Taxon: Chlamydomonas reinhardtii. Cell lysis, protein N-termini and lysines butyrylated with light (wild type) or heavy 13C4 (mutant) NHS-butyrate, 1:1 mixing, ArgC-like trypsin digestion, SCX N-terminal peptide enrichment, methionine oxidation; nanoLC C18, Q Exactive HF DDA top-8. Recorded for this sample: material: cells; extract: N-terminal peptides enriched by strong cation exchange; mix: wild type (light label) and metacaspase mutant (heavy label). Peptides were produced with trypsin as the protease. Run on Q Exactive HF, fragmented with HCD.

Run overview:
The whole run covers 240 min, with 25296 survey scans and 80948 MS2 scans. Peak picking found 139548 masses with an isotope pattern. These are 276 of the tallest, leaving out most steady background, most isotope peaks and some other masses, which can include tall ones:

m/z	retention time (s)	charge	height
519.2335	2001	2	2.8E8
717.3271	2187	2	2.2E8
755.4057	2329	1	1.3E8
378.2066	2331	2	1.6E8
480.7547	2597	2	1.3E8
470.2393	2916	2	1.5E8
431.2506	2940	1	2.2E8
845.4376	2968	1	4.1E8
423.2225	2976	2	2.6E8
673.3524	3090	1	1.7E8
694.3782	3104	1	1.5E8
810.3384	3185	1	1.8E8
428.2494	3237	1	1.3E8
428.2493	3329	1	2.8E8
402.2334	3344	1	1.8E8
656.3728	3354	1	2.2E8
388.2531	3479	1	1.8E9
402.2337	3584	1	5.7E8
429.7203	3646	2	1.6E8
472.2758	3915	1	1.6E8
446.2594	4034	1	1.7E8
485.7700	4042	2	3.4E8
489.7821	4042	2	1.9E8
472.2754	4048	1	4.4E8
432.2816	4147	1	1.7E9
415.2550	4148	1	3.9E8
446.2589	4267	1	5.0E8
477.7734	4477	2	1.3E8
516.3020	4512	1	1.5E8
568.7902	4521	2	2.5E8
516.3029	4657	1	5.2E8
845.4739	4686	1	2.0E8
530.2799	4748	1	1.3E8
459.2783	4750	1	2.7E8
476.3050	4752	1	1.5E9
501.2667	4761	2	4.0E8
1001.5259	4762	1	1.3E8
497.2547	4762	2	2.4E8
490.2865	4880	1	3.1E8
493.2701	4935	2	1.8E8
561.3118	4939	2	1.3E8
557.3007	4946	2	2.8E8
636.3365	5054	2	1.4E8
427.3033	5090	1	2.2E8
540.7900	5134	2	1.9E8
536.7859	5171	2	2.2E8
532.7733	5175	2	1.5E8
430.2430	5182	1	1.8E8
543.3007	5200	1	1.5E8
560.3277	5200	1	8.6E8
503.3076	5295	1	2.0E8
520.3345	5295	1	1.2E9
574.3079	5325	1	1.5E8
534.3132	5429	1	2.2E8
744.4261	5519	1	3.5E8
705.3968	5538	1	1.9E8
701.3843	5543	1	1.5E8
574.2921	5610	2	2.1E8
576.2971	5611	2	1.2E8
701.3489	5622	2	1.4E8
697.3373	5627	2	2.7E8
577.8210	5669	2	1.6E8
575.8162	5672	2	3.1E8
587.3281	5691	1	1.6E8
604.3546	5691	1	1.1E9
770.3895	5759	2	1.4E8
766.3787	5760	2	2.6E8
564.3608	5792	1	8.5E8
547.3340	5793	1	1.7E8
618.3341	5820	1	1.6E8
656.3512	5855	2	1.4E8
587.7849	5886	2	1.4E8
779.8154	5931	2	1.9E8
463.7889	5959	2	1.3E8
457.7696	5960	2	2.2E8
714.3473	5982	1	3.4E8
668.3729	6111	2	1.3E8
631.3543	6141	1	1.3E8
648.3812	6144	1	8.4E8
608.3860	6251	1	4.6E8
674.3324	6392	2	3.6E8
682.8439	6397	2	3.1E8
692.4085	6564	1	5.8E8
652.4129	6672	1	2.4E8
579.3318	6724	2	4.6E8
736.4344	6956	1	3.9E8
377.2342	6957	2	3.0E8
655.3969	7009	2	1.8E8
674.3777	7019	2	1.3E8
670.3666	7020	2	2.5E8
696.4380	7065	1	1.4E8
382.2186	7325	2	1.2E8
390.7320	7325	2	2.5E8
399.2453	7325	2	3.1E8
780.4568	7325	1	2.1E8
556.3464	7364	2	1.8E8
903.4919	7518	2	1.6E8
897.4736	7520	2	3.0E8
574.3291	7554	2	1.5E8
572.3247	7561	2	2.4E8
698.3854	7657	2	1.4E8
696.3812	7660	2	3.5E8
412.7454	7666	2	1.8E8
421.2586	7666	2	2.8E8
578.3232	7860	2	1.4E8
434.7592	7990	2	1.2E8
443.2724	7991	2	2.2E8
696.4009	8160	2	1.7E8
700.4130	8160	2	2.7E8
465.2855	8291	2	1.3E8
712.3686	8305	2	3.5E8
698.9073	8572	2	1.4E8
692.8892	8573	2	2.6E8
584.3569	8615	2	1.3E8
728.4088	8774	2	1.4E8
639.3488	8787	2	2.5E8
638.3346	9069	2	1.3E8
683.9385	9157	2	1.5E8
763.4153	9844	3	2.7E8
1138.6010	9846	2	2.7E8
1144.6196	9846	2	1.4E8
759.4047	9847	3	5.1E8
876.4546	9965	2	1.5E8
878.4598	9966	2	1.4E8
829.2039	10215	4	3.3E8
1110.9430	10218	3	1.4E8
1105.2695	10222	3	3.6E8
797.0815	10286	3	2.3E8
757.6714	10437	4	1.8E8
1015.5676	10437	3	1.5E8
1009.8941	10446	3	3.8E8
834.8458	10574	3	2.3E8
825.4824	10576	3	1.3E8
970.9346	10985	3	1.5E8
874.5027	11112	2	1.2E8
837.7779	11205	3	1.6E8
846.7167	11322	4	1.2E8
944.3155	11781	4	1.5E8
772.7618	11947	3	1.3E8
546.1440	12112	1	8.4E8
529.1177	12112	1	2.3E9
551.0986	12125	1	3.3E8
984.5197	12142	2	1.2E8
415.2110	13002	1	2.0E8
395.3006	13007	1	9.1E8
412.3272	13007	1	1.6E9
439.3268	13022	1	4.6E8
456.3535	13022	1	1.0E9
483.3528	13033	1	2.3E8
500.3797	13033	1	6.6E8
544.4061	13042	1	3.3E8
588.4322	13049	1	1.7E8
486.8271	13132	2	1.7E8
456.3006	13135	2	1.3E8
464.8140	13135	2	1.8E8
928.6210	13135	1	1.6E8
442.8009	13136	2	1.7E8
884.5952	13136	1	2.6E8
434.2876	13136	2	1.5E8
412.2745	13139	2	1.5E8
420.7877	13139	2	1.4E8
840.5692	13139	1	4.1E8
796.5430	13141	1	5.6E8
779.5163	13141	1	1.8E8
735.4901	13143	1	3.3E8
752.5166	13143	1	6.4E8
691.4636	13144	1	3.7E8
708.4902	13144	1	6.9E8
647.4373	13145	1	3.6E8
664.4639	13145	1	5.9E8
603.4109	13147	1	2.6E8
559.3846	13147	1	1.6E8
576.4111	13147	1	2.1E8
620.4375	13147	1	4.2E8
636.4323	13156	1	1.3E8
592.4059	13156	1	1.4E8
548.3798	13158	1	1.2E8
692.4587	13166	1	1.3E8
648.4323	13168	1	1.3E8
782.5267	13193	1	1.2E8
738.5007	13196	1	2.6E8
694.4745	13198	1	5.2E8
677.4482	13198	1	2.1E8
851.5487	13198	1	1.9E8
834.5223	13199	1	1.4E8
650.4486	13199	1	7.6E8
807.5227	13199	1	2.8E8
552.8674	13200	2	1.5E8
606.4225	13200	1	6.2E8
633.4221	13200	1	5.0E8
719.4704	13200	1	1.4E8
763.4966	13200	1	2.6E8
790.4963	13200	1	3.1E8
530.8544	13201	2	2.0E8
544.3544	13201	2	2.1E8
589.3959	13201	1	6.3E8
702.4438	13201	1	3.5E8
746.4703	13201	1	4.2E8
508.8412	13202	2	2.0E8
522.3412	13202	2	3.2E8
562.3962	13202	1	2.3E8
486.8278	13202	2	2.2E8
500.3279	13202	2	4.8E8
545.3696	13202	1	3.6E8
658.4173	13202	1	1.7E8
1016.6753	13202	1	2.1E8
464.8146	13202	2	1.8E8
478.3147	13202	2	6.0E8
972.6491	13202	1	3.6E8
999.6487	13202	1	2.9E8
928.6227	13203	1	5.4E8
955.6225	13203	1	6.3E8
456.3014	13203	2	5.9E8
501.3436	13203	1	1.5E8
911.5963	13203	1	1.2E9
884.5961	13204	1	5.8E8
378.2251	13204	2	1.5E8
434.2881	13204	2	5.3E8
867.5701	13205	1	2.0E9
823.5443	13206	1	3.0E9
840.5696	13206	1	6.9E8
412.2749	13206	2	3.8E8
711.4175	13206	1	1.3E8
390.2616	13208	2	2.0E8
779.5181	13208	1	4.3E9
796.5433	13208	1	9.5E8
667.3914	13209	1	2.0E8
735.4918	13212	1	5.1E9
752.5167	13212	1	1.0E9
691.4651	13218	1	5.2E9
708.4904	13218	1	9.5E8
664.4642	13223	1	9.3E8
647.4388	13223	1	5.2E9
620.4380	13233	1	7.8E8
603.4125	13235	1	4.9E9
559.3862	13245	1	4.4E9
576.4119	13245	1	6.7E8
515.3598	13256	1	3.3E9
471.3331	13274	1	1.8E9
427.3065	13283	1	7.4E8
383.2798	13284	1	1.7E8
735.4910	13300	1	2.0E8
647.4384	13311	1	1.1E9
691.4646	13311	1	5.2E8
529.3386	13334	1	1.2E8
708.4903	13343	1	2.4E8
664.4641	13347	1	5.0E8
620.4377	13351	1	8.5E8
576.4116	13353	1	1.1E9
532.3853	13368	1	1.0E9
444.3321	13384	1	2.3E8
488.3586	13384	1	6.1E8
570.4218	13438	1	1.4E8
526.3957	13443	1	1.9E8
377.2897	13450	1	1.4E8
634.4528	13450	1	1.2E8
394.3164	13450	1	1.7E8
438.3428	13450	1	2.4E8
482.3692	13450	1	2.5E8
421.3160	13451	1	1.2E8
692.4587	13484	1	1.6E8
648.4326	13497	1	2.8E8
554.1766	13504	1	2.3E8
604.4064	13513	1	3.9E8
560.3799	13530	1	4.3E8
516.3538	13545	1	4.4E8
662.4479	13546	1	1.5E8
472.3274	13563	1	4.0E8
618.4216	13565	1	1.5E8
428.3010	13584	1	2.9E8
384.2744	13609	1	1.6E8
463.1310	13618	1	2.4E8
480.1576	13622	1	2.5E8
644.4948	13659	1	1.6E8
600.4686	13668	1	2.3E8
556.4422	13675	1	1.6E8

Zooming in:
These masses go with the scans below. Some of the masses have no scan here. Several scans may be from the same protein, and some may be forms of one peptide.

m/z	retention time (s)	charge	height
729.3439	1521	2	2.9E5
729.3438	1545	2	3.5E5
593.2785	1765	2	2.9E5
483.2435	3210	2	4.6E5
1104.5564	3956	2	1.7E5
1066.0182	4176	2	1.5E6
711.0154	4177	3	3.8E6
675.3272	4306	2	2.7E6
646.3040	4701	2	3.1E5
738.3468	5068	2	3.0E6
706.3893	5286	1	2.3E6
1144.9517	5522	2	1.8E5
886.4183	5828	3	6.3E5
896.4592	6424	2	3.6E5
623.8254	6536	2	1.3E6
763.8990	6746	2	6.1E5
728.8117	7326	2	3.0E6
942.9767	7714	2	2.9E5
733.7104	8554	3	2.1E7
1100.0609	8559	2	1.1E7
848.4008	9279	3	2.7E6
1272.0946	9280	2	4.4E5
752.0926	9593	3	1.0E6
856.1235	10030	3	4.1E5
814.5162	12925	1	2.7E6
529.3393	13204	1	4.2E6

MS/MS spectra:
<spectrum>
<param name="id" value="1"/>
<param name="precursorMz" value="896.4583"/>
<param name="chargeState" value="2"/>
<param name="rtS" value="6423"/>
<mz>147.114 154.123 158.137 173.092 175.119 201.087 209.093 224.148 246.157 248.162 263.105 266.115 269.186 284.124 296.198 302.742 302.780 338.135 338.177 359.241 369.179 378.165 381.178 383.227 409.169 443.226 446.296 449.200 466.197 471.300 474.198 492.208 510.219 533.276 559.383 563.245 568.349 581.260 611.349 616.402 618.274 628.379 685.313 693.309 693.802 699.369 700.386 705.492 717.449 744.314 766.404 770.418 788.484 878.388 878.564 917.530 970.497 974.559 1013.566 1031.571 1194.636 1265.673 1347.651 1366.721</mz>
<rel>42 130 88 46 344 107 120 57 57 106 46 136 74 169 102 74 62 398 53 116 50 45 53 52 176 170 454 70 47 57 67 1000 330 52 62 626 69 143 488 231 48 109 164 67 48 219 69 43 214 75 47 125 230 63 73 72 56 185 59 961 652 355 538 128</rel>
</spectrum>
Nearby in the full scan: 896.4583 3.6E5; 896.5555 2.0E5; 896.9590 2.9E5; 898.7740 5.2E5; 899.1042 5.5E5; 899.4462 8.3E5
Fragment matches:
  147.114 y1
  173.092 internal-AT
  201.087 internal-EA
  209.093 b2-NH3
  248.162 y2
  338.135 b3-NH3
  409.169 b4-NH3
  446.296 y3
  510.219 b5-NH3
  559.383 y4
  581.260 b6-NH3
  616.402 y5
  717.449 y6
  744.314 b7-NH3
  788.484 y7
  917.530 y8
  974.559 y9
  1013.566 y10-H2O
  1031.571 y10
  1194.636 y11
  1265.673 y12
  1366.721 y13
Candidate sequences:
1. QPEATAYGGEATGIK[+70.0419]TK - 85%
Source protein: Sas10 C-terminal domain-containing protein (CHLRE_09g394399v5, A0A2K3DEF5)

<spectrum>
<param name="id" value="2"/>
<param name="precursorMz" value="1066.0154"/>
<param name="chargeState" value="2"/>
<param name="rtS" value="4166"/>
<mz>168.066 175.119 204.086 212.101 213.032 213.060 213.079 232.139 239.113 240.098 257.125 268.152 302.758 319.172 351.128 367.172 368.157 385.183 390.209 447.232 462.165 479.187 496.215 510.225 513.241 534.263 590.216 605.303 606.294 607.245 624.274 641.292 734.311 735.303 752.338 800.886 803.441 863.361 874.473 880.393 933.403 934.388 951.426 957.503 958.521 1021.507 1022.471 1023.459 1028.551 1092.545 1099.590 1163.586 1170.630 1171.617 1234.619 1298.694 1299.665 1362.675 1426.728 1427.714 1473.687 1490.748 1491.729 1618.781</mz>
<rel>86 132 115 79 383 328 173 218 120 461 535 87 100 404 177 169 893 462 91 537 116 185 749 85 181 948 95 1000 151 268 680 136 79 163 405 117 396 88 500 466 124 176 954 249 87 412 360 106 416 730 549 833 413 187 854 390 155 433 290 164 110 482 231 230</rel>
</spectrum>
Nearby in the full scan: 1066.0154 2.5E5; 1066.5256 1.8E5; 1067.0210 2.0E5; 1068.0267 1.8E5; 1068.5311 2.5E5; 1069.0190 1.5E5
Fragment matches:
  175.119 y1
  232.139 y2
  239.113 b2-H2O
  240.098 b2-NH3
  257.125 b2
  319.172 y3
  367.172 b3-H2O
  368.157 b3-NH3
  385.183 b3
  390.209 y4
  447.232 y5
  496.215 b4-NH3
  513.241 b4
  534.263 y6
  605.303 y7
  624.274 b5-NH3
  641.292 b5
  752.338 b6-NH3
  800.886 y16-H2O++
  803.441 y8
  874.473 y9
  880.393 b7-NH3
  951.426 b8-NH3
  1021.507 y10
  1022.471 b9-NH3
  1028.551 y11-CH4SO
  1092.545 y11
  1099.590 y12-CH4SO
  1163.586 y12
  1234.619 y13
  1362.675 y14
  1490.748 y15
  1618.781 y16
Candidate sequences:
1. QQQQQQQAAAM[+15.9949]AK[+70.0419]ASGASGR - 90%
Source protein: Uncharacterized protein (CHLRE_09g400050v5, A0A2K3DCX4)

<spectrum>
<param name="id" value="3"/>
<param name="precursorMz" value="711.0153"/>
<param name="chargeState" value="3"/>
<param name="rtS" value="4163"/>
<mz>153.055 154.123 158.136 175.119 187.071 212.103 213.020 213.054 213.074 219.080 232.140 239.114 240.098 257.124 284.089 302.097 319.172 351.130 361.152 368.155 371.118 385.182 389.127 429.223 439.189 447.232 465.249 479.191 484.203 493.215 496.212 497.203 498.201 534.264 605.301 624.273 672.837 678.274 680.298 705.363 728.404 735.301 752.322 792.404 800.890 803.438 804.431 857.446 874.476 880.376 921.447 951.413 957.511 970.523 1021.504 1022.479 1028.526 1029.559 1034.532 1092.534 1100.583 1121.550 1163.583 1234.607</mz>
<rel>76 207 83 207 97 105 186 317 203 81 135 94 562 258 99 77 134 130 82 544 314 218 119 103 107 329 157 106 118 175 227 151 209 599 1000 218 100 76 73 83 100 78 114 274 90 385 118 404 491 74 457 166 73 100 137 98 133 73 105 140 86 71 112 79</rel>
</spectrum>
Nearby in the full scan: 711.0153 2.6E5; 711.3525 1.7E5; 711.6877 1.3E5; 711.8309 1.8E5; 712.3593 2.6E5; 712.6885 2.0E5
The same neutral mass as scan 2, at another charge and at about the same time. Recurring here: that scan's y6, y7, y8, y9, y10, y11, y12 and y13.
Fragment matches:
  175.119 y1
  219.080 internal-AM[+15.9949]
  232.140 y2
  239.114 b2-H2O
  240.098 b2-NH3
  257.124 b2
  319.172 y3
  361.152 internal-AAAM[+15.9949]
  368.155 b3-NH3
  385.182 b3
  429.223 y5-H2O
  447.232 y5
  496.212 b4-NH3
  534.264 y6
  605.301 y7
  624.273 b5-NH3
  672.837 y14-H2O++
  752.322 b6-NH3
  800.890 y16-H2O++
  803.438 y8
  857.446 y9-NH3
  874.476 y9
  880.376 b7-NH3
  951.413 b8-NH3
  957.511 y10-CH4SO
  1021.504 y10
  1022.479 b9-NH3
  1092.534 y11
  1163.583 y12
  1234.607 y13
Candidate sequences:
1. QQQQQQQAAAM[+15.9949]AK[+70.0419]ASGASGR - 90%
Source protein: Uncharacterized protein (CHLRE_09g400050v5, A0A2K3DCX4)

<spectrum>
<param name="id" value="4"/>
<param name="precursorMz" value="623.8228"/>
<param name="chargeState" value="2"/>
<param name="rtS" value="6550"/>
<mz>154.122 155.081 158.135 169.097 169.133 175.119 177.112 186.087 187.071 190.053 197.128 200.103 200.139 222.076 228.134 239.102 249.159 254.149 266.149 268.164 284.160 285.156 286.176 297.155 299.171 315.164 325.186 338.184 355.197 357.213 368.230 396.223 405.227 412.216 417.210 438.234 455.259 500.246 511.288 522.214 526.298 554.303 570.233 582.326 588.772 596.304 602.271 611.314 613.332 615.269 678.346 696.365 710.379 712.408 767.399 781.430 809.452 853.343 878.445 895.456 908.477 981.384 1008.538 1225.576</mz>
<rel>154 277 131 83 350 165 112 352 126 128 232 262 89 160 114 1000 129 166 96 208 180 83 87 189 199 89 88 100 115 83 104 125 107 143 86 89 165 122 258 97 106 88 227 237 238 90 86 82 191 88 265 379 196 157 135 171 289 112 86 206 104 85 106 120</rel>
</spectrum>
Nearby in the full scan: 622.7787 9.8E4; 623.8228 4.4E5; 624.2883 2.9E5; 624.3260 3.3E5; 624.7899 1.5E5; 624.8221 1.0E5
Fragment matches:
  200.103 b3
  228.134 internal-AGV
  239.102 y2
  266.149 internal-PVS-H2O
  268.164 internal-APV
  284.160 internal-PVS
  285.156 internal-VAN
  297.155 b4
  299.171 internal-ANL
  315.164 internal-VSAG
  355.197 internal-APVS
  368.230 a5
  396.223 b5
  412.216 internal-PVSAG
  511.288 internal-PVSAGV
  611.314 b8
  710.379 b9
  781.430 b10
  878.445 b11-NH3
  895.456 b11
  1008.538 b12
Candidate sequences:
1. GAAPVSAGVANLYG - 99%
Source protein: Uncharacterized protein (CHLRE_09g400050v5, A0A2K3DCX4)

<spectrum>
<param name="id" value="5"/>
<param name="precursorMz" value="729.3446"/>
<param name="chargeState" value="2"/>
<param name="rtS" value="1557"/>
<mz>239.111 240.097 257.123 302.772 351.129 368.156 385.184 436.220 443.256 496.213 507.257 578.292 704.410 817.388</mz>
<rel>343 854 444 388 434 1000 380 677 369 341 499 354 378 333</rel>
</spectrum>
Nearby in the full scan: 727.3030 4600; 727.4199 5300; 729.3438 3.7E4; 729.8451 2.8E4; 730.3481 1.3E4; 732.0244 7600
Fragment matches:
  240.097 b2
  257.123 internal-QQ
  351.129 b3-NH3
  368.156 b3
  385.184 internal-QQQ
  436.220 y4
  443.256 y5-CH4SO
  496.213 b4
  507.257 y5
  578.292 y6
  817.388 y8-NH3
Candidate sequences:
1. [-17.0265]-QQQQQQQAAAM[+15.9949]AK - 99%
Source protein: Uncharacterized protein (CHLRE_09g400050v5, A0A2K3DCX4)

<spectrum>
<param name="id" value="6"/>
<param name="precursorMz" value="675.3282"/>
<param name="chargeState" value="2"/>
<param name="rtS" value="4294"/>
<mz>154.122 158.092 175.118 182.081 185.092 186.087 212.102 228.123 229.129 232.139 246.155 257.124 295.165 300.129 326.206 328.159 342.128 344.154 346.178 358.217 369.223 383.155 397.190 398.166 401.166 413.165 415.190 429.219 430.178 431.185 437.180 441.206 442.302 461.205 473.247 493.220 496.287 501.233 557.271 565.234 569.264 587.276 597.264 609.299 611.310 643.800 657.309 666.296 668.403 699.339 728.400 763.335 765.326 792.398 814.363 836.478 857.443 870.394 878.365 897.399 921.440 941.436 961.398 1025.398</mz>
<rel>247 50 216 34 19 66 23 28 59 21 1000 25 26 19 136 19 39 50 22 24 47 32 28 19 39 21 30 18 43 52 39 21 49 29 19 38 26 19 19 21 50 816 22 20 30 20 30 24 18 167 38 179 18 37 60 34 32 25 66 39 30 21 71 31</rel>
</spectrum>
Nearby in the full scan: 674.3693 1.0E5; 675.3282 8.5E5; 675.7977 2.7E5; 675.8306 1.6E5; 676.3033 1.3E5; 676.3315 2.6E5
Fragment matches:
  182.081 y1
  212.102 b3-H2O
  295.165 y2
  344.154 b4
  398.166 b5-NH3
  415.190 b5
  597.264 b7-NH3
  870.394 b10
  941.436 b11
Candidate sequences:
1. ASANAAQAANANLY - 85%
Source protein: Uncharacterized protein (CHLRE_09g400050v5, A0A2K3DCX4)

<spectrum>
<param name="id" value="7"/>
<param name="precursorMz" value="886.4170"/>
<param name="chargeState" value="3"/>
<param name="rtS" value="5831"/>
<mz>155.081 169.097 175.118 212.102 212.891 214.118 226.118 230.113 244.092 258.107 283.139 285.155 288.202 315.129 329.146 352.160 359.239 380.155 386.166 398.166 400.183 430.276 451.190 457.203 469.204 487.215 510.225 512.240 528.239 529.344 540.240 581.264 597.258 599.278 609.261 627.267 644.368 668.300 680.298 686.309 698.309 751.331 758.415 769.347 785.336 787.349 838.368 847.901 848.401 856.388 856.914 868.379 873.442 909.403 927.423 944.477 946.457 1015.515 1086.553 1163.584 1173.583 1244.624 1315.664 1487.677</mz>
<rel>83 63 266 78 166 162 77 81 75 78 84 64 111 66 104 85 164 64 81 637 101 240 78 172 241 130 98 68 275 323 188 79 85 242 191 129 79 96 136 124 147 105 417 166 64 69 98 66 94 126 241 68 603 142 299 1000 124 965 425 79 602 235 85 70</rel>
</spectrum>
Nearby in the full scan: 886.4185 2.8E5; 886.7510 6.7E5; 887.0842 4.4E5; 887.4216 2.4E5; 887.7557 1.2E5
Fragment matches:
  155.081 internal-PG
  169.097 internal-AP
  175.118 y1
  212.102 internal-AAS-H2O
  214.118 b3
  226.118 internal-APG
  230.113 internal-AAS
  244.092 internal-ADG
  258.107 internal-AAD
  283.139 internal-PGAG
  285.155 b4
  288.202 y2
  315.129 internal-AADG
  329.146 internal-NDV
  359.239 y3
  398.166 internal-PGAGD
  400.183 b5
  430.276 y4
  457.203 b6
  469.204 internal-PGAGDA
  510.225 b7-H2O
  528.239 b7
  529.344 y5
  581.264 b8-H2O
  599.278 b8
  644.368 y6
  668.300 b9-H2O
  686.309 b9
  758.415 y7
  769.347 b10-H2O
  787.349 b10
  847.901 y19-H2O++
  848.401 y19-NH3++
  856.914 y19++
  873.442 y8
  927.423 b12-H2O
  944.477 y9
  1015.515 y10
  1086.553 y11
  1173.583 y12
  1244.624 y13
  1315.664 y14
Candidate sequences:
1. AAAADGAASTSAPGAGDAASAAADNDVAALR - 99%
Source protein: Uncharacterized protein (CHLRE_12g552550v5, A0A2K3D633)

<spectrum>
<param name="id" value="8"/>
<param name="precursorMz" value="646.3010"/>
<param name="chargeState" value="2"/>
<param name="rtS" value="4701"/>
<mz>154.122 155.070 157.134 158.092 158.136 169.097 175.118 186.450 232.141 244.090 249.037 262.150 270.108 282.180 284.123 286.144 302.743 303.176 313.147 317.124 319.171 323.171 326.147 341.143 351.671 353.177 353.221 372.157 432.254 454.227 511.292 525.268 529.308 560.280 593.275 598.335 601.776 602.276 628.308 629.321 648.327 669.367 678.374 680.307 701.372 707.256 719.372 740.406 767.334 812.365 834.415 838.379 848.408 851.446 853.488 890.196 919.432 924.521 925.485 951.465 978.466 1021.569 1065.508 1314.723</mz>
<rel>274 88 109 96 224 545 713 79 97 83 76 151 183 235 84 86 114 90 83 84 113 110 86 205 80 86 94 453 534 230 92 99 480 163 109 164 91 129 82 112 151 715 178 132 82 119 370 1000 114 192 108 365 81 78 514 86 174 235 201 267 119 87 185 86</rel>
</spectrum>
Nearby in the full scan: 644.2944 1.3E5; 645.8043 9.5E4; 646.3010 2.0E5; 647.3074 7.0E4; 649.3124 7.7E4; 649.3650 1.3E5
Fragment matches:
  158.092 y1-NH3
  169.097 internal-PA
  175.118 y1
  262.150 y2
  270.108 b3
  282.180 internal-PAL
  284.123 internal-DPA
  313.147 a4
  319.171 y3
  341.143 b4
  432.254 y4
  454.227 b5
  511.292 y5-H2O
  525.268 b6
  529.308 y5
  560.280 y11++
  598.335 y6-H3PO4
  669.367 y7-H3PO4
  740.406 y8-H3PO4
  767.334 y7
  838.379 y8
  853.488 y9-H3PO4
  924.521 y10-H3PO4
  951.465 y9
  1021.569 y11-H3PO4
Candidate sequences:
1. GDPALAAS[+79.9663]PLGSR - 99%
Source protein: GRIP domain-containing protein (CHLRE_05g236050v5, A0A2K3DSS4)

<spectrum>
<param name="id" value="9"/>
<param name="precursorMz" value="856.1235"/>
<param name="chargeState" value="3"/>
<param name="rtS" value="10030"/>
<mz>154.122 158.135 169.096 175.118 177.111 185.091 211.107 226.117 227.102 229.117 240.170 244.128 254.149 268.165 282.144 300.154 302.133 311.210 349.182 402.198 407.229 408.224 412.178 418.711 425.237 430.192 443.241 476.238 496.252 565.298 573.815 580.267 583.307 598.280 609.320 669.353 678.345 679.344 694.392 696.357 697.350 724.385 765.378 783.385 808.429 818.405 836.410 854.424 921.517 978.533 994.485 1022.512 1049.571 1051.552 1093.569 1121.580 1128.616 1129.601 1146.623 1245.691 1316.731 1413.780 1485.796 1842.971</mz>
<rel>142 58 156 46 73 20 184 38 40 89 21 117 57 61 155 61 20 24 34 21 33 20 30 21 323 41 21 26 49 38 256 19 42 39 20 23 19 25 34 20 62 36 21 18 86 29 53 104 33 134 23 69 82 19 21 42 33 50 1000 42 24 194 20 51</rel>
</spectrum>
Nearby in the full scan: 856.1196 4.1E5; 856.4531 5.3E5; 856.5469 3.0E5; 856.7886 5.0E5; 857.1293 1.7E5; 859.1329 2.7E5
Fragment matches: no ion series assigned
Candidate sequences: unassigned

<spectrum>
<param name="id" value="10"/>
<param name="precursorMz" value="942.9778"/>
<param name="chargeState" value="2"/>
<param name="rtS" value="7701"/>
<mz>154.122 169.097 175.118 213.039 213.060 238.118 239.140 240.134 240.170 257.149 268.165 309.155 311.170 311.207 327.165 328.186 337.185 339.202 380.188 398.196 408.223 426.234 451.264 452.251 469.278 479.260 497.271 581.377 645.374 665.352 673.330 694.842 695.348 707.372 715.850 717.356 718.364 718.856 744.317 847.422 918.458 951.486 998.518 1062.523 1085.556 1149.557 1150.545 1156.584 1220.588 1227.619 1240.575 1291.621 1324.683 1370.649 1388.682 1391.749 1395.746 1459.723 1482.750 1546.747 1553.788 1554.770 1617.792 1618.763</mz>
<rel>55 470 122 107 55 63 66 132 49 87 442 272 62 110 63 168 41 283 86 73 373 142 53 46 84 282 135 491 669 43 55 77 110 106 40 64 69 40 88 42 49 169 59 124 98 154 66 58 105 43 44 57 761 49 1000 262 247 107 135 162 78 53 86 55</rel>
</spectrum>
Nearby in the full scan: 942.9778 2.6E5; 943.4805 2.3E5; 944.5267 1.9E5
Fragment matches:
  169.097 b2
  175.118 y1
  240.134 internal-APA
  240.170 a3
  268.165 b3
  311.170 internal-APAA
  311.207 a4
  327.165 internal-ASAP
  339.202 b4
  408.223 b5-H2O
  426.234 b5
  469.278 a6
  479.260 b6-H2O
  497.271 b6
  581.377 y5-CH4SO
  645.374 y5
  665.352 b8
  694.842 y14++
  695.348 y14++ 13C
  847.422 y7
  998.518 y10-CH4SO
  1062.523 y10
  1085.556 y11-CH4SO
  1149.557 y11
  1220.588 y12
  1240.575 b15
  1291.621 y13
  1324.683 y14-CH4SO
  1388.682 y14
  1459.723 y15
  1482.750 y16-CH4SO
  1546.747 y16
  1553.788 y17-CH4SO
  1617.792 y17
Candidate sequences:
1. PAVASAPAASGSASDPLM[+15.9949]LR - 99%
Source protein: Uroporphyrinogen decarboxylase (CHLRE_11g467700v5, A8JC21)

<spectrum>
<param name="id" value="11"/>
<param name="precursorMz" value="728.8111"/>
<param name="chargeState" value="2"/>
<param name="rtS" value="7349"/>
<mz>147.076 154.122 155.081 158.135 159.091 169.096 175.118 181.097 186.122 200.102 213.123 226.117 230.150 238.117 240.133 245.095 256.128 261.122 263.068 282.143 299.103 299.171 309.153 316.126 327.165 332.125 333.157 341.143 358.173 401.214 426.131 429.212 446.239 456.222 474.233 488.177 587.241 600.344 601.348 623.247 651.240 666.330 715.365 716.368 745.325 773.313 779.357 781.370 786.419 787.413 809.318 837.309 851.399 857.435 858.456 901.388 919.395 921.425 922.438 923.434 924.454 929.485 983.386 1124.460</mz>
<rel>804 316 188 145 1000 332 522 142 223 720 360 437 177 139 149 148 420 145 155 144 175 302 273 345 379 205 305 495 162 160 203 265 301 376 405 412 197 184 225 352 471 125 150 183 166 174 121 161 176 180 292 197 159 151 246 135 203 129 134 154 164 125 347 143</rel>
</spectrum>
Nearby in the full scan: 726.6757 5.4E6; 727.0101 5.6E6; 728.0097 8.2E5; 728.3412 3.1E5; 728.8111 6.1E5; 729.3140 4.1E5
Fragment matches:
  147.076 y1
  159.091 Imm-W
  226.117 internal-GPA
  238.117 b3-H2O
  256.128 b3
  299.171 a4
  309.153 b4-H2O
  316.126 y2-NH3
  327.165 b4
  333.157 y2
  341.143 internal-PQD
  426.131 internal-DM[+15.9949]Y
  446.239 a5
  456.222 b5-H2O
  474.233 b5
  488.177 internal-PQDM[+15.9949]
  651.240 internal-PQDM[+15.9949]Y
  919.395 y7-CH4SO
  983.386 y7
  1124.460 b10
Candidate sequences:
1. TGPAFPQDM[+15.9949]YWQ - 90%
Source protein: Uncharacterized protein (CHLRE_09g402100v5, A8J1J3)

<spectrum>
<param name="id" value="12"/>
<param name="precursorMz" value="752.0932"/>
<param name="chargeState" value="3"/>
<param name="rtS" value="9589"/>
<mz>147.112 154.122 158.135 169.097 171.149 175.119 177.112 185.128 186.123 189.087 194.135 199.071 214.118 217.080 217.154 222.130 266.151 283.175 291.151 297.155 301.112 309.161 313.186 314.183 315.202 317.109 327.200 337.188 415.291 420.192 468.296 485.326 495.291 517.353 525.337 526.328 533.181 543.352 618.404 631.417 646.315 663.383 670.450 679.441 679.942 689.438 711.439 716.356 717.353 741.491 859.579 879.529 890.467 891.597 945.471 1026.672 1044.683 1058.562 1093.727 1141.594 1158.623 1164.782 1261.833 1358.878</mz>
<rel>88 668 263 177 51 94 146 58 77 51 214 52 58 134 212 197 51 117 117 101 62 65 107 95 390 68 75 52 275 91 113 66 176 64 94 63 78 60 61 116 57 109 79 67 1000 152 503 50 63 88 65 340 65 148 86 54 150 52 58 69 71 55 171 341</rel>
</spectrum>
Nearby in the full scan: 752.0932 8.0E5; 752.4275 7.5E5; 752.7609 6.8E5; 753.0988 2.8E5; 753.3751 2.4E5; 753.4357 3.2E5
Fragment matches: no ion series assigned
Candidate sequences: no reliable match

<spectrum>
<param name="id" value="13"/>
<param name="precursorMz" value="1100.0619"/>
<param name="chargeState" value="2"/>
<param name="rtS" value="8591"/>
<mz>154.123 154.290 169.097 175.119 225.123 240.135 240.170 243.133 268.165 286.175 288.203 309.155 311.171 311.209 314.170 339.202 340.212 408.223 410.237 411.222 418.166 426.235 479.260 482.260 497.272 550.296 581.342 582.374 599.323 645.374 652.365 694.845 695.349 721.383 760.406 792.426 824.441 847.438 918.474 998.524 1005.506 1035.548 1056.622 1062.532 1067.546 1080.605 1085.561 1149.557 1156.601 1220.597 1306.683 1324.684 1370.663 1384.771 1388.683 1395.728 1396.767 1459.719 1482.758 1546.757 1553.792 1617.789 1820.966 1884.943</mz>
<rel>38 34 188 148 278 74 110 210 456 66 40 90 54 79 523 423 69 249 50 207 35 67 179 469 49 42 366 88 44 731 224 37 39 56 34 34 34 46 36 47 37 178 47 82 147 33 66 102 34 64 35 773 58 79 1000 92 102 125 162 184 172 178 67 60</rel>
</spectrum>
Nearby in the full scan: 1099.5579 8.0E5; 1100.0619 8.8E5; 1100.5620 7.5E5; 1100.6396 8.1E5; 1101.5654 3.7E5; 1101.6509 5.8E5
Against scan 10, the neutral mass is about 314.17 Da heavier. Shared peaks include that scan's y10, y11, y12, y14, y14++, y15, y16 and y17.
Fragment matches:
  175.119 y1
  240.135 internal-AAP
  268.165 internal-PAV
  288.203 y2
  311.171 internal-AAPA
  339.202 internal-APAV
  426.235 internal-PAVAS
  497.272 internal-PAVASA
  645.374 y5
  694.845 y14++
  695.349 y14++ 13C
  760.406 y6
  847.438 y7
  918.474 y8
  998.524 y10-CH4SO
  1005.506 y9
  1062.532 y10
  1085.561 y11-CH4SO
  1149.557 y11
  1156.601 y12-CH4SO
  1220.597 y12
  1324.684 y14-CH4SO
  1370.663 y14-H2O
  1388.683 y14
  1395.728 y15-CH4SO
  1459.719 y15
  1482.758 y16-CH4SO
  1546.757 y16
  1553.792 y17-CH4SO
  1617.789 y17
  1884.943 y20
Candidate sequences:
1. ATAAPAVASAPAASGSASDPLM[+15.9949]LR - 99%
Source protein: Uroporphyrinogen decarboxylase (CHLRE_11g467700v5, A8JC21)

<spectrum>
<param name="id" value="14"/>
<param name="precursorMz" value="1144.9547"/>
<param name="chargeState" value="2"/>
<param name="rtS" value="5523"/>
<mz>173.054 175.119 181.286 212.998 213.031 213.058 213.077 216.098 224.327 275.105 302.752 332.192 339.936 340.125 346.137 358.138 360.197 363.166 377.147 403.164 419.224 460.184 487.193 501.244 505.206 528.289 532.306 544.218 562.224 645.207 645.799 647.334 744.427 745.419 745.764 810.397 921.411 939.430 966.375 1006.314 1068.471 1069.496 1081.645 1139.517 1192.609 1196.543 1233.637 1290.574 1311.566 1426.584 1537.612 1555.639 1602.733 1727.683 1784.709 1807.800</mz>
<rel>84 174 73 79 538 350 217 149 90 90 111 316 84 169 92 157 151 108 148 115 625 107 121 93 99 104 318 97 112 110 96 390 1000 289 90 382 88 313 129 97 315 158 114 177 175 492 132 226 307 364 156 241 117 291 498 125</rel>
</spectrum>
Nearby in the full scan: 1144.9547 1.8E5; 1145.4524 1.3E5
Fragment matches:
  173.054 b2
  216.098 a3
  332.192 y4
  340.125 b5-H2O
  358.138 b5
  377.147 internal-FGGD
  419.224 y5
  487.193 b6-H2O
  505.206 b6
  532.306 y6
  544.218 b7-H2O
  562.224 b7
  647.334 y7
  810.397 y8
  939.430 y9
  966.375 y19++
  1068.471 y10
  1139.517 y11
  1196.543 y12
  1311.566 y13
  1426.584 y14
  1537.612 y15-H2O
  1555.639 y15
  1727.683 y17
  1784.709 y18
Candidate sequences:
1. DGAGGFGGDEDDGAEEYDLSGGAK - 99%
Source protein: Sas10 C-terminal domain-containing protein (CHLRE_09g394399v5, A0A2K3DEF5)

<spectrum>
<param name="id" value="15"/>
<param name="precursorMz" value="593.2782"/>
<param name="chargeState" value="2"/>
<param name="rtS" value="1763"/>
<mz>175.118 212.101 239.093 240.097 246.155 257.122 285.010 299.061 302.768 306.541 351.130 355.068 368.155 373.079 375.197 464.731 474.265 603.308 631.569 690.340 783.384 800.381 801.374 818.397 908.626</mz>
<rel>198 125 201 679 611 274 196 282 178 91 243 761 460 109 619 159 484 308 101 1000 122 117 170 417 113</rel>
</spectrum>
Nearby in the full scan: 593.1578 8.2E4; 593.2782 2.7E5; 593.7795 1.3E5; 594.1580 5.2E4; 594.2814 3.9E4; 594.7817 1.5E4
Fragment matches:
  175.118 y1
  212.101 a2
  240.097 b2
  246.155 y2
  257.122 internal-QQ
  351.130 b3-NH3
  368.155 b3
  375.197 y3
  464.731 y8-H2O++
  474.265 y4
  603.308 y5
  690.340 y6
  800.381 y7-H2O
  801.374 y7-NH3
  818.397 y7
Candidate sequences:
1. [-17.0265]-QQQQSEVEAR - 99%
Source protein: Uncharacterized protein (CHLRE_14g631250v5, A0A2K3CYS5)

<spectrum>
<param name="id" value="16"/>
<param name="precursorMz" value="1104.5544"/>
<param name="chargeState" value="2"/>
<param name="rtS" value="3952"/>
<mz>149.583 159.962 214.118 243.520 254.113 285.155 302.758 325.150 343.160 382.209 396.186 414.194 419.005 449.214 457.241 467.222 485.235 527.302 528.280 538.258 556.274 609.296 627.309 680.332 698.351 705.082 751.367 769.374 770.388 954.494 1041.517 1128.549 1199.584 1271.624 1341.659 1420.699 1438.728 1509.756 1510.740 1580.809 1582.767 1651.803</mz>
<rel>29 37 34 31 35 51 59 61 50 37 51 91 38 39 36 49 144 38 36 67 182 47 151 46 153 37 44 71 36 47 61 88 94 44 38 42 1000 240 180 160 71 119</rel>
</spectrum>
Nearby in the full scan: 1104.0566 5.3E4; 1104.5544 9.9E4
Fragment matches:
  214.118 b3
  285.155 internal-AAAA
  343.160 internal-APSS
  414.194 internal-PSSAA
  457.241 a6
  467.222 b6-H2O
  485.235 b6
  527.302 y5
  538.258 b7-H2O
  556.274 b7
  609.296 b8-H2O
  627.309 b8
  680.332 b9-H2O
  698.351 b9
  751.367 b10-H2O
  769.374 b10
  954.494 y10
  1041.517 y11
  1128.549 y12
  1199.584 y13
  1341.659 y15
  1420.699 y16-H2O
  1438.728 y16
  1509.756 y17
  1580.809 y18
Candidate sequences:
1. AAAPSSAAAAPAAASSPATSASPAPR picked at isotope +1 - 90%
Source protein: Peroxisome biogenesis 22-like (CHLRE_06g283150v5, A0A2K3DPS4)

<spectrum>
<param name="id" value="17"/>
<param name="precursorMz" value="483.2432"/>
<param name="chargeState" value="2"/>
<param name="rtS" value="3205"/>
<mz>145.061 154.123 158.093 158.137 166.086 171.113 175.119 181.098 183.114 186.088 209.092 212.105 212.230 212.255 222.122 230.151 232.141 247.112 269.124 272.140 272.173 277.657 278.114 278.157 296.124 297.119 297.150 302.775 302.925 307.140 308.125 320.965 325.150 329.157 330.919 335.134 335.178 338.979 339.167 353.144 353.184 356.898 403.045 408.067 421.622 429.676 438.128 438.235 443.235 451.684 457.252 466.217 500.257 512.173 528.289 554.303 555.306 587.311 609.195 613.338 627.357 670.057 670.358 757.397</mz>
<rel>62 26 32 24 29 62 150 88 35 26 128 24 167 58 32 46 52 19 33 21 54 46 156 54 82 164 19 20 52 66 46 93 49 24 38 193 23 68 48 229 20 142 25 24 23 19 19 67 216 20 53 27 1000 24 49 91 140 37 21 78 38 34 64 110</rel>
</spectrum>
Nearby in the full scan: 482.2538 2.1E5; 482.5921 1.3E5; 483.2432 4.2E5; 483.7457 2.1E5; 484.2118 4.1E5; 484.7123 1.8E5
Fragment matches:
  145.061 internal-SG
  158.093 y1-NH3
  171.113 internal-GL
  175.119 y1
  181.098 a2
  209.092 b2
  212.105 internal-PN
  232.141 y2
  269.124 internal-GPN
  278.114 b3-H2O
  296.124 b3
  325.150 a4
  329.157 y3-NH3
  335.134 b4-H2O
  353.144 b4
  443.235 y4
  500.257 y5
  613.338 y6
  670.358 y7
  757.397 y8
Candidate sequences:
1. [-17.0265]-QPSGLGPNGR - 99%
Source protein: Uncharacterized protein (CHLRE_15g643750v5, A0A2K3CWY7)

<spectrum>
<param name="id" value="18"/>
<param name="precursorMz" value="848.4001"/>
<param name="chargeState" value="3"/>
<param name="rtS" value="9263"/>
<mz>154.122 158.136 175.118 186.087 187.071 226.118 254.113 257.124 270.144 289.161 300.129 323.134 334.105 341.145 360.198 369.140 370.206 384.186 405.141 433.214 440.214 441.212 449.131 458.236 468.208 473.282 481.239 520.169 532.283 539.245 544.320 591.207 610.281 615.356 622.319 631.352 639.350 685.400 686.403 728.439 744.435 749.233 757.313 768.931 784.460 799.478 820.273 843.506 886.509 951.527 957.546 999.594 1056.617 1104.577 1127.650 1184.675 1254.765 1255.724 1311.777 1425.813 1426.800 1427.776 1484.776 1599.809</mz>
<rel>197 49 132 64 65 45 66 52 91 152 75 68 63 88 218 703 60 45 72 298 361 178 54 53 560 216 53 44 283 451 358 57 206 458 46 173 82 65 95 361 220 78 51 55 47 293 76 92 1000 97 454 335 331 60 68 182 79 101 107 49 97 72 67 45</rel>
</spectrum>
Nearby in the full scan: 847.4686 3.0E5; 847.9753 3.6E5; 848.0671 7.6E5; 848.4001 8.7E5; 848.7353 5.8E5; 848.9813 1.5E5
Fragment matches:
  175.118 y1
  186.087 internal-GQ
  187.071 internal-AD
  254.113 b3-NH3
  257.124 internal-AGQ
  289.161 y2
  360.198 y3
  369.140 b4-NH3
  370.206 internal-AGQI
  468.208 b5-NH3
  473.282 y4
  539.245 b6-NH3
  544.320 y5
  610.281 b7-NH3
  615.356 y6
  728.439 y7
  799.478 y8
  886.509 y9
  999.594 y10
  1127.650 y11
  1184.675 y12
  1484.776 y16
  1599.809 y17
Candidate sequences:
1. QAADVAAMDADGGDAGQISALAALANR - 90%
Source protein: CP-type G domain-containing protein (CHLRE_12g533050v5, A0A2K3D4Y7)

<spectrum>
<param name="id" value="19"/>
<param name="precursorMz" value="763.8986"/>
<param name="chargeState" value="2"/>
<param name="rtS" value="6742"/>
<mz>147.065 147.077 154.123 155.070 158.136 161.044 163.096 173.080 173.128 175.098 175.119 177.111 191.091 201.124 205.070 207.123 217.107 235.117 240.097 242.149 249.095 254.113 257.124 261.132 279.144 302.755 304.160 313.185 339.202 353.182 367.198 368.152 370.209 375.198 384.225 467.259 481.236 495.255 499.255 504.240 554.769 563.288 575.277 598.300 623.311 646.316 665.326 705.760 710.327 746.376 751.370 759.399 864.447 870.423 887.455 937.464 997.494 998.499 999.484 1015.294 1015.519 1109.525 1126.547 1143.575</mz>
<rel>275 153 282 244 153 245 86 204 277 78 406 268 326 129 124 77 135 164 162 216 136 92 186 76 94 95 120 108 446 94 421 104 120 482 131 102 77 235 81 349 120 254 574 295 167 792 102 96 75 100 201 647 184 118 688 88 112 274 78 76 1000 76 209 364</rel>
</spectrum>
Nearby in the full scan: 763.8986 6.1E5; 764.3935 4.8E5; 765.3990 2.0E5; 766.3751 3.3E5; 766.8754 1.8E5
Fragment matches:
  175.119 y1
  242.149 internal-LQ
  254.113 b3-NH3
  257.124 internal-QQ
  304.160 y2
  313.185 internal-ALQ
  367.198 b4-NH3
  370.209 internal-LQQ
  375.198 y3
  384.225 b4
  495.255 b5-NH3
  499.255 y9-H2O++
  504.240 y4
  563.288 y10-H2O++
  575.277 y5
  623.311 b6-NH3
  646.316 y6
  751.370 b7-NH3
  759.399 y7
  864.447 b8-NH3
  870.423 y8-NH3
  887.455 y8
  997.494 y9-H2O
  998.499 y9-NH3
  1015.519 y9
  1126.547 y10-NH3
  1143.575 y10
Candidate sequences:
1. QAALQQQLAAEAER - 99%
Source protein: GRIP domain-containing protein (CHLRE_05g236050v5, A0A2K3DSS4)

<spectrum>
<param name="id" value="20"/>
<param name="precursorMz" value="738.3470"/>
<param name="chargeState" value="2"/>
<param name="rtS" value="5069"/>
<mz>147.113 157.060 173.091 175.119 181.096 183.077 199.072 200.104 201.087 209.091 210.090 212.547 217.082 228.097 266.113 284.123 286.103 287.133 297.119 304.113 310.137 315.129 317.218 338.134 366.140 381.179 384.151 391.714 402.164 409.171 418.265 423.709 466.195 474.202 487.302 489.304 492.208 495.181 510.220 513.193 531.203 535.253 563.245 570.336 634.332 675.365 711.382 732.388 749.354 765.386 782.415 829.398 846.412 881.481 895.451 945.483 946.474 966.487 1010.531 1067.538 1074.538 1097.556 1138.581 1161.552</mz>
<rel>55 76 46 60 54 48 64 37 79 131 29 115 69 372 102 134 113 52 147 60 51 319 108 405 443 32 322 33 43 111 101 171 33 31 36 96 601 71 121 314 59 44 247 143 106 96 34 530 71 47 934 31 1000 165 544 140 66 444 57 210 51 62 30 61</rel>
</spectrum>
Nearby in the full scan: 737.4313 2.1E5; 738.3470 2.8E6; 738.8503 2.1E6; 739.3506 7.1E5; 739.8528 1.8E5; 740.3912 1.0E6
Fragment matches:
  147.113 y1
  181.096 a2
  209.091 b2
  310.137 a3
  315.129 internal-GGEA
  317.218 y3
  338.134 b3
  381.179 a4
  409.171 b4
  418.265 y4
  489.304 y5
  492.208 b5-H2O
  510.220 b5
  563.245 b6-H2O
  675.365 y7
  732.388 y8
  895.451 y9
  966.487 y10
  1067.538 y11
  1138.581 y12
Candidate sequences:
1. [-17.0265]-QPEATAYGGEATGIK - 90%
Source protein: Sas10 C-terminal domain-containing protein (CHLRE_09g394399v5, A0A2K3DEF5)

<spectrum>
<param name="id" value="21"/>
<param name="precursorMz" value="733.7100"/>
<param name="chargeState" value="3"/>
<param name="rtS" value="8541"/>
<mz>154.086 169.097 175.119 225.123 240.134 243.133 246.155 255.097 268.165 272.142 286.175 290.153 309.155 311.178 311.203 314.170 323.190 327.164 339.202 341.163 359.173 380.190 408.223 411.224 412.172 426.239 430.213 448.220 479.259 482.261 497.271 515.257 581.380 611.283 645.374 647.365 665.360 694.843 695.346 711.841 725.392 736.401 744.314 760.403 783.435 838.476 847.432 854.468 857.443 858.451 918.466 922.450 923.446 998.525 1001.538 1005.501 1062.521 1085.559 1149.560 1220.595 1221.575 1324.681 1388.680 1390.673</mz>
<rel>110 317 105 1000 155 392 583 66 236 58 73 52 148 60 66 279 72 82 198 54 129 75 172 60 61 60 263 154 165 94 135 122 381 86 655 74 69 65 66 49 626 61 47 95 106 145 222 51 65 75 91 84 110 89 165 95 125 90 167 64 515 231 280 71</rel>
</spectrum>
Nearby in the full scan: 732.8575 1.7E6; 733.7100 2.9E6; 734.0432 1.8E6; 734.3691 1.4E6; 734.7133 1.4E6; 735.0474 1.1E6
Same neutral mass as scan 13, in a different charge state. The peaks in common include scan 13's y7, y8, y9, y10, y11, y12, y14 and y14++.
Fragment matches:
  175.119 y1
  323.190 y5++
  581.380 y5-CH4SO
  645.374 y5
  694.843 y14++
  695.346 y14++ 13C
  760.403 y6
  783.435 y7-CH4SO
  847.432 y7
  854.468 y8-CH4SO
  918.466 y8
  998.525 y10-CH4SO
  1005.501 y9
  1062.521 y10
  1085.559 y11-CH4SO
  1149.560 y11
  1220.595 y12
  1324.681 y14-CH4SO
  1388.680 y14
Candidate sequences:
1. ATAAPAVASAPAASGSASDPLM[+15.9949]LR - 90%
Source protein: Uroporphyrinogen decarboxylase (CHLRE_11g467700v5, A8JC21)

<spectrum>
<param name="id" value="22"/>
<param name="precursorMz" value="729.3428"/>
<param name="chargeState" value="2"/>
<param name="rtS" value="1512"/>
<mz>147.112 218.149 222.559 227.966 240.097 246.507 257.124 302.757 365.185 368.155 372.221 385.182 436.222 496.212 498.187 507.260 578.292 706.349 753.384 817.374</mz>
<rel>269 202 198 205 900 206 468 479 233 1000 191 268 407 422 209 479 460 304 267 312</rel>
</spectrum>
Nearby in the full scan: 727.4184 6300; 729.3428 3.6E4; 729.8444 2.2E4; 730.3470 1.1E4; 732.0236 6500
Same precursor as scan 5. Recurring here: that scan's b2, b3, b4, y4, y5 and y6.
Fragment matches:
  147.112 y1
  218.149 y2
  240.097 b2
  257.124 internal-QQ
  365.185 y3
  368.155 b3
  372.221 y4-CH4SO
  385.182 internal-QQQ
  436.222 y4
  496.212 b4
  507.260 y5
  578.292 y6
  706.349 y7
  817.374 y8-NH3
Candidate sequences:
1. [-17.0265]-QQQQQQQAAAM[+15.9949]AK - 99%
Source protein: Uncharacterized protein (CHLRE_09g400050v5, A0A2K3DCX4)

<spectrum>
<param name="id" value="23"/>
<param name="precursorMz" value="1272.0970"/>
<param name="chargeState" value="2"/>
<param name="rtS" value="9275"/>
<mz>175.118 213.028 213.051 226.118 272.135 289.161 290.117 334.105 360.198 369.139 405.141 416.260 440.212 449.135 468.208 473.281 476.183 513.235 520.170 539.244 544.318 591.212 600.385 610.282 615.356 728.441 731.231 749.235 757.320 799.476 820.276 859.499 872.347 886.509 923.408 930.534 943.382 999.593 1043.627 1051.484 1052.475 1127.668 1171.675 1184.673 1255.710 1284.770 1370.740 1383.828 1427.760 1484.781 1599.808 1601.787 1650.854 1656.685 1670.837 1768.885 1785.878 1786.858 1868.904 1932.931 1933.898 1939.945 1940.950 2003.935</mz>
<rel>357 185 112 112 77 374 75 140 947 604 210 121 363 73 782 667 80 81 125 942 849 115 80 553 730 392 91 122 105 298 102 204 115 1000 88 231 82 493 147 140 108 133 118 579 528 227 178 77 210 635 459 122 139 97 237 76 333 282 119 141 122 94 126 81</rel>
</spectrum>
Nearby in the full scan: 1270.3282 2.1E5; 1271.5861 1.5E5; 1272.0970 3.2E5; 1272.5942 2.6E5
Same neutral mass as scan 18, at another charge and at about the same time. Recurring here: that scan's y6, y7, y8, y9, y10, y12, y16 and y17.
Fragment matches:
  175.118 y1
  272.135 y2-NH3
  289.161 y2
  360.198 y3
  369.139 b4-NH3
  468.208 b5-NH3
  473.281 y4
  539.244 b6-NH3
  544.318 y5
  610.282 b7-NH3
  615.356 y6
  728.441 y7
  799.476 y8
  886.509 y9
  999.593 y10
  1184.673 y12
  1255.710 y13
  1370.740 y14
  1427.760 y15
  1484.781 y16
  1599.808 y17
  1670.837 y18
  1785.878 y19
Candidate sequences:
1. QAADVAAMDADGGDAGQISALAALANR - 90%
Source protein: CP-type G domain-containing protein (CHLRE_12g533050v5, A0A2K3D4Y7)

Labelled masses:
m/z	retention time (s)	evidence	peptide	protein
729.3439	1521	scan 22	[-17.0265]-QQQQQQQAAAM[+15.9949]AK	Uncharacterized protein (A0A2K3DCX4)
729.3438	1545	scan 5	[-17.0265]-QQQQQQQAAAM[+15.9949]AK	Uncharacterized protein (A0A2K3DCX4)
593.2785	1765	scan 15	[-17.0265]-QQQQSEVEAR	Uncharacterized protein (A0A2K3CYS5)
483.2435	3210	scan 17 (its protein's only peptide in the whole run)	[-17.0265]-QPSGLGPNGR	Uncharacterized protein (A0A2K3CWY7) (rests on one peptide)
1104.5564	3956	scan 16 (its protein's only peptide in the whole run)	AAAPSSAAAAPAAASSPATSASPAPR picked at isotope +1	Peroxisome biogenesis 22-like (A0A2K3DPS4) (rests on one peptide)
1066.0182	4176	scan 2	QQQQQQQAAAM[+15.9949]AK[+70.0419]ASGASGR	Uncharacterized protein (A0A2K3DCX4)
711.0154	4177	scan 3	QQQQQQQAAAM[+15.9949]AK[+70.0419]ASGASGR	Uncharacterized protein (A0A2K3DCX4)
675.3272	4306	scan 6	ASANAAQAANANLY	Uncharacterized protein (A0A2K3DCX4)
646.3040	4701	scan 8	GDPALAAS[+79.9663]PLGSR	GRIP domain-containing protein (A0A2K3DSS4)
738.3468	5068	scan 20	[-17.0265]-QPEATAYGGEATGIK	Sas10 C-terminal domain-containing protein (A0A2K3DEF5)
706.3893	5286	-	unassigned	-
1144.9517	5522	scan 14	DGAGGFGGDEDDGAEEYDLSGGAK	Sas10 C-terminal domain-containing protein (A0A2K3DEF5)
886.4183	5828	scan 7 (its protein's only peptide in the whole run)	AAAADGAASTSAPGAGDAASAAADNDVAALR	Uncharacterized protein (A0A2K3D633) (rests on one peptide)
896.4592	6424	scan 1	QPEATAYGGEATGIK[+70.0419]TK	Sas10 C-terminal domain-containing protein (A0A2K3DEF5)
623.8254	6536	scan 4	GAAPVSAGVANLYG	Uncharacterized protein (A0A2K3DCX4)
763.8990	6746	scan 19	QAALQQQLAAEAER	GRIP domain-containing protein (A0A2K3DSS4)
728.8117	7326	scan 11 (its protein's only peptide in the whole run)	TGPAFPQDM[+15.9949]YWQ	Uncharacterized protein (A8J1J3) (rests on one peptide)
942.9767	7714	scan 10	PAVASAPAASGSASDPLM[+15.9949]LR	Uroporphyrinogen decarboxylase (A8JC21)
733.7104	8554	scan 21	ATAAPAVASAPAASGSASDPLM[+15.9949]LR	Uroporphyrinogen decarboxylase (A8JC21)
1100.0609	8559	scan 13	ATAAPAVASAPAASGSASDPLM[+15.9949]LR	Uroporphyrinogen decarboxylase (A8JC21)
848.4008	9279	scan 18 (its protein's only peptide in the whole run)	QAADVAAMDADGGDAGQISALAALANR	CP-type G domain-containing protein (A0A2K3D4Y7) (rests on one peptide)
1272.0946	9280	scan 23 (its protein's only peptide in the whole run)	QAADVAAMDADGGDAGQISALAALANR	CP-type G domain-containing protein (A0A2K3D4Y7) (rests on one peptide)
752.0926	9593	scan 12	unassigned	-
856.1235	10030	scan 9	unassigned	-
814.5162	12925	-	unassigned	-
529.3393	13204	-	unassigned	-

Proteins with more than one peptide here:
- Scans 1, 14 and 20: 3 peptides of Sas10 C-terminal domain-containing protein (CHLRE_09g394399v5, A0A2K3DEF5). These scans cover residues 649-672 and 769-785 of its 792 residues.
- Scans 2, 3, 4, 5, 6 and 22: 4 peptides of Uncharacterized protein (CHLRE_09g400050v5, A0A2K3DCX4). These scans cover residues 351-370, 444-457 and 471-484 of its 588 residues.
- Scans 8 and 19: 2 peptides of GRIP domain-containing protein (CHLRE_05g236050v5, A0A2K3DSS4). These scans cover residues 165-177 and 1889-1902 of its 4754 residues.
- Scans 10, 13 and 21: 2 peptides of Uroporphyrinogen decarboxylase (CHLRE_11g467700v5, A8JC21). These scans cover residues 29-52 of its 390 residues.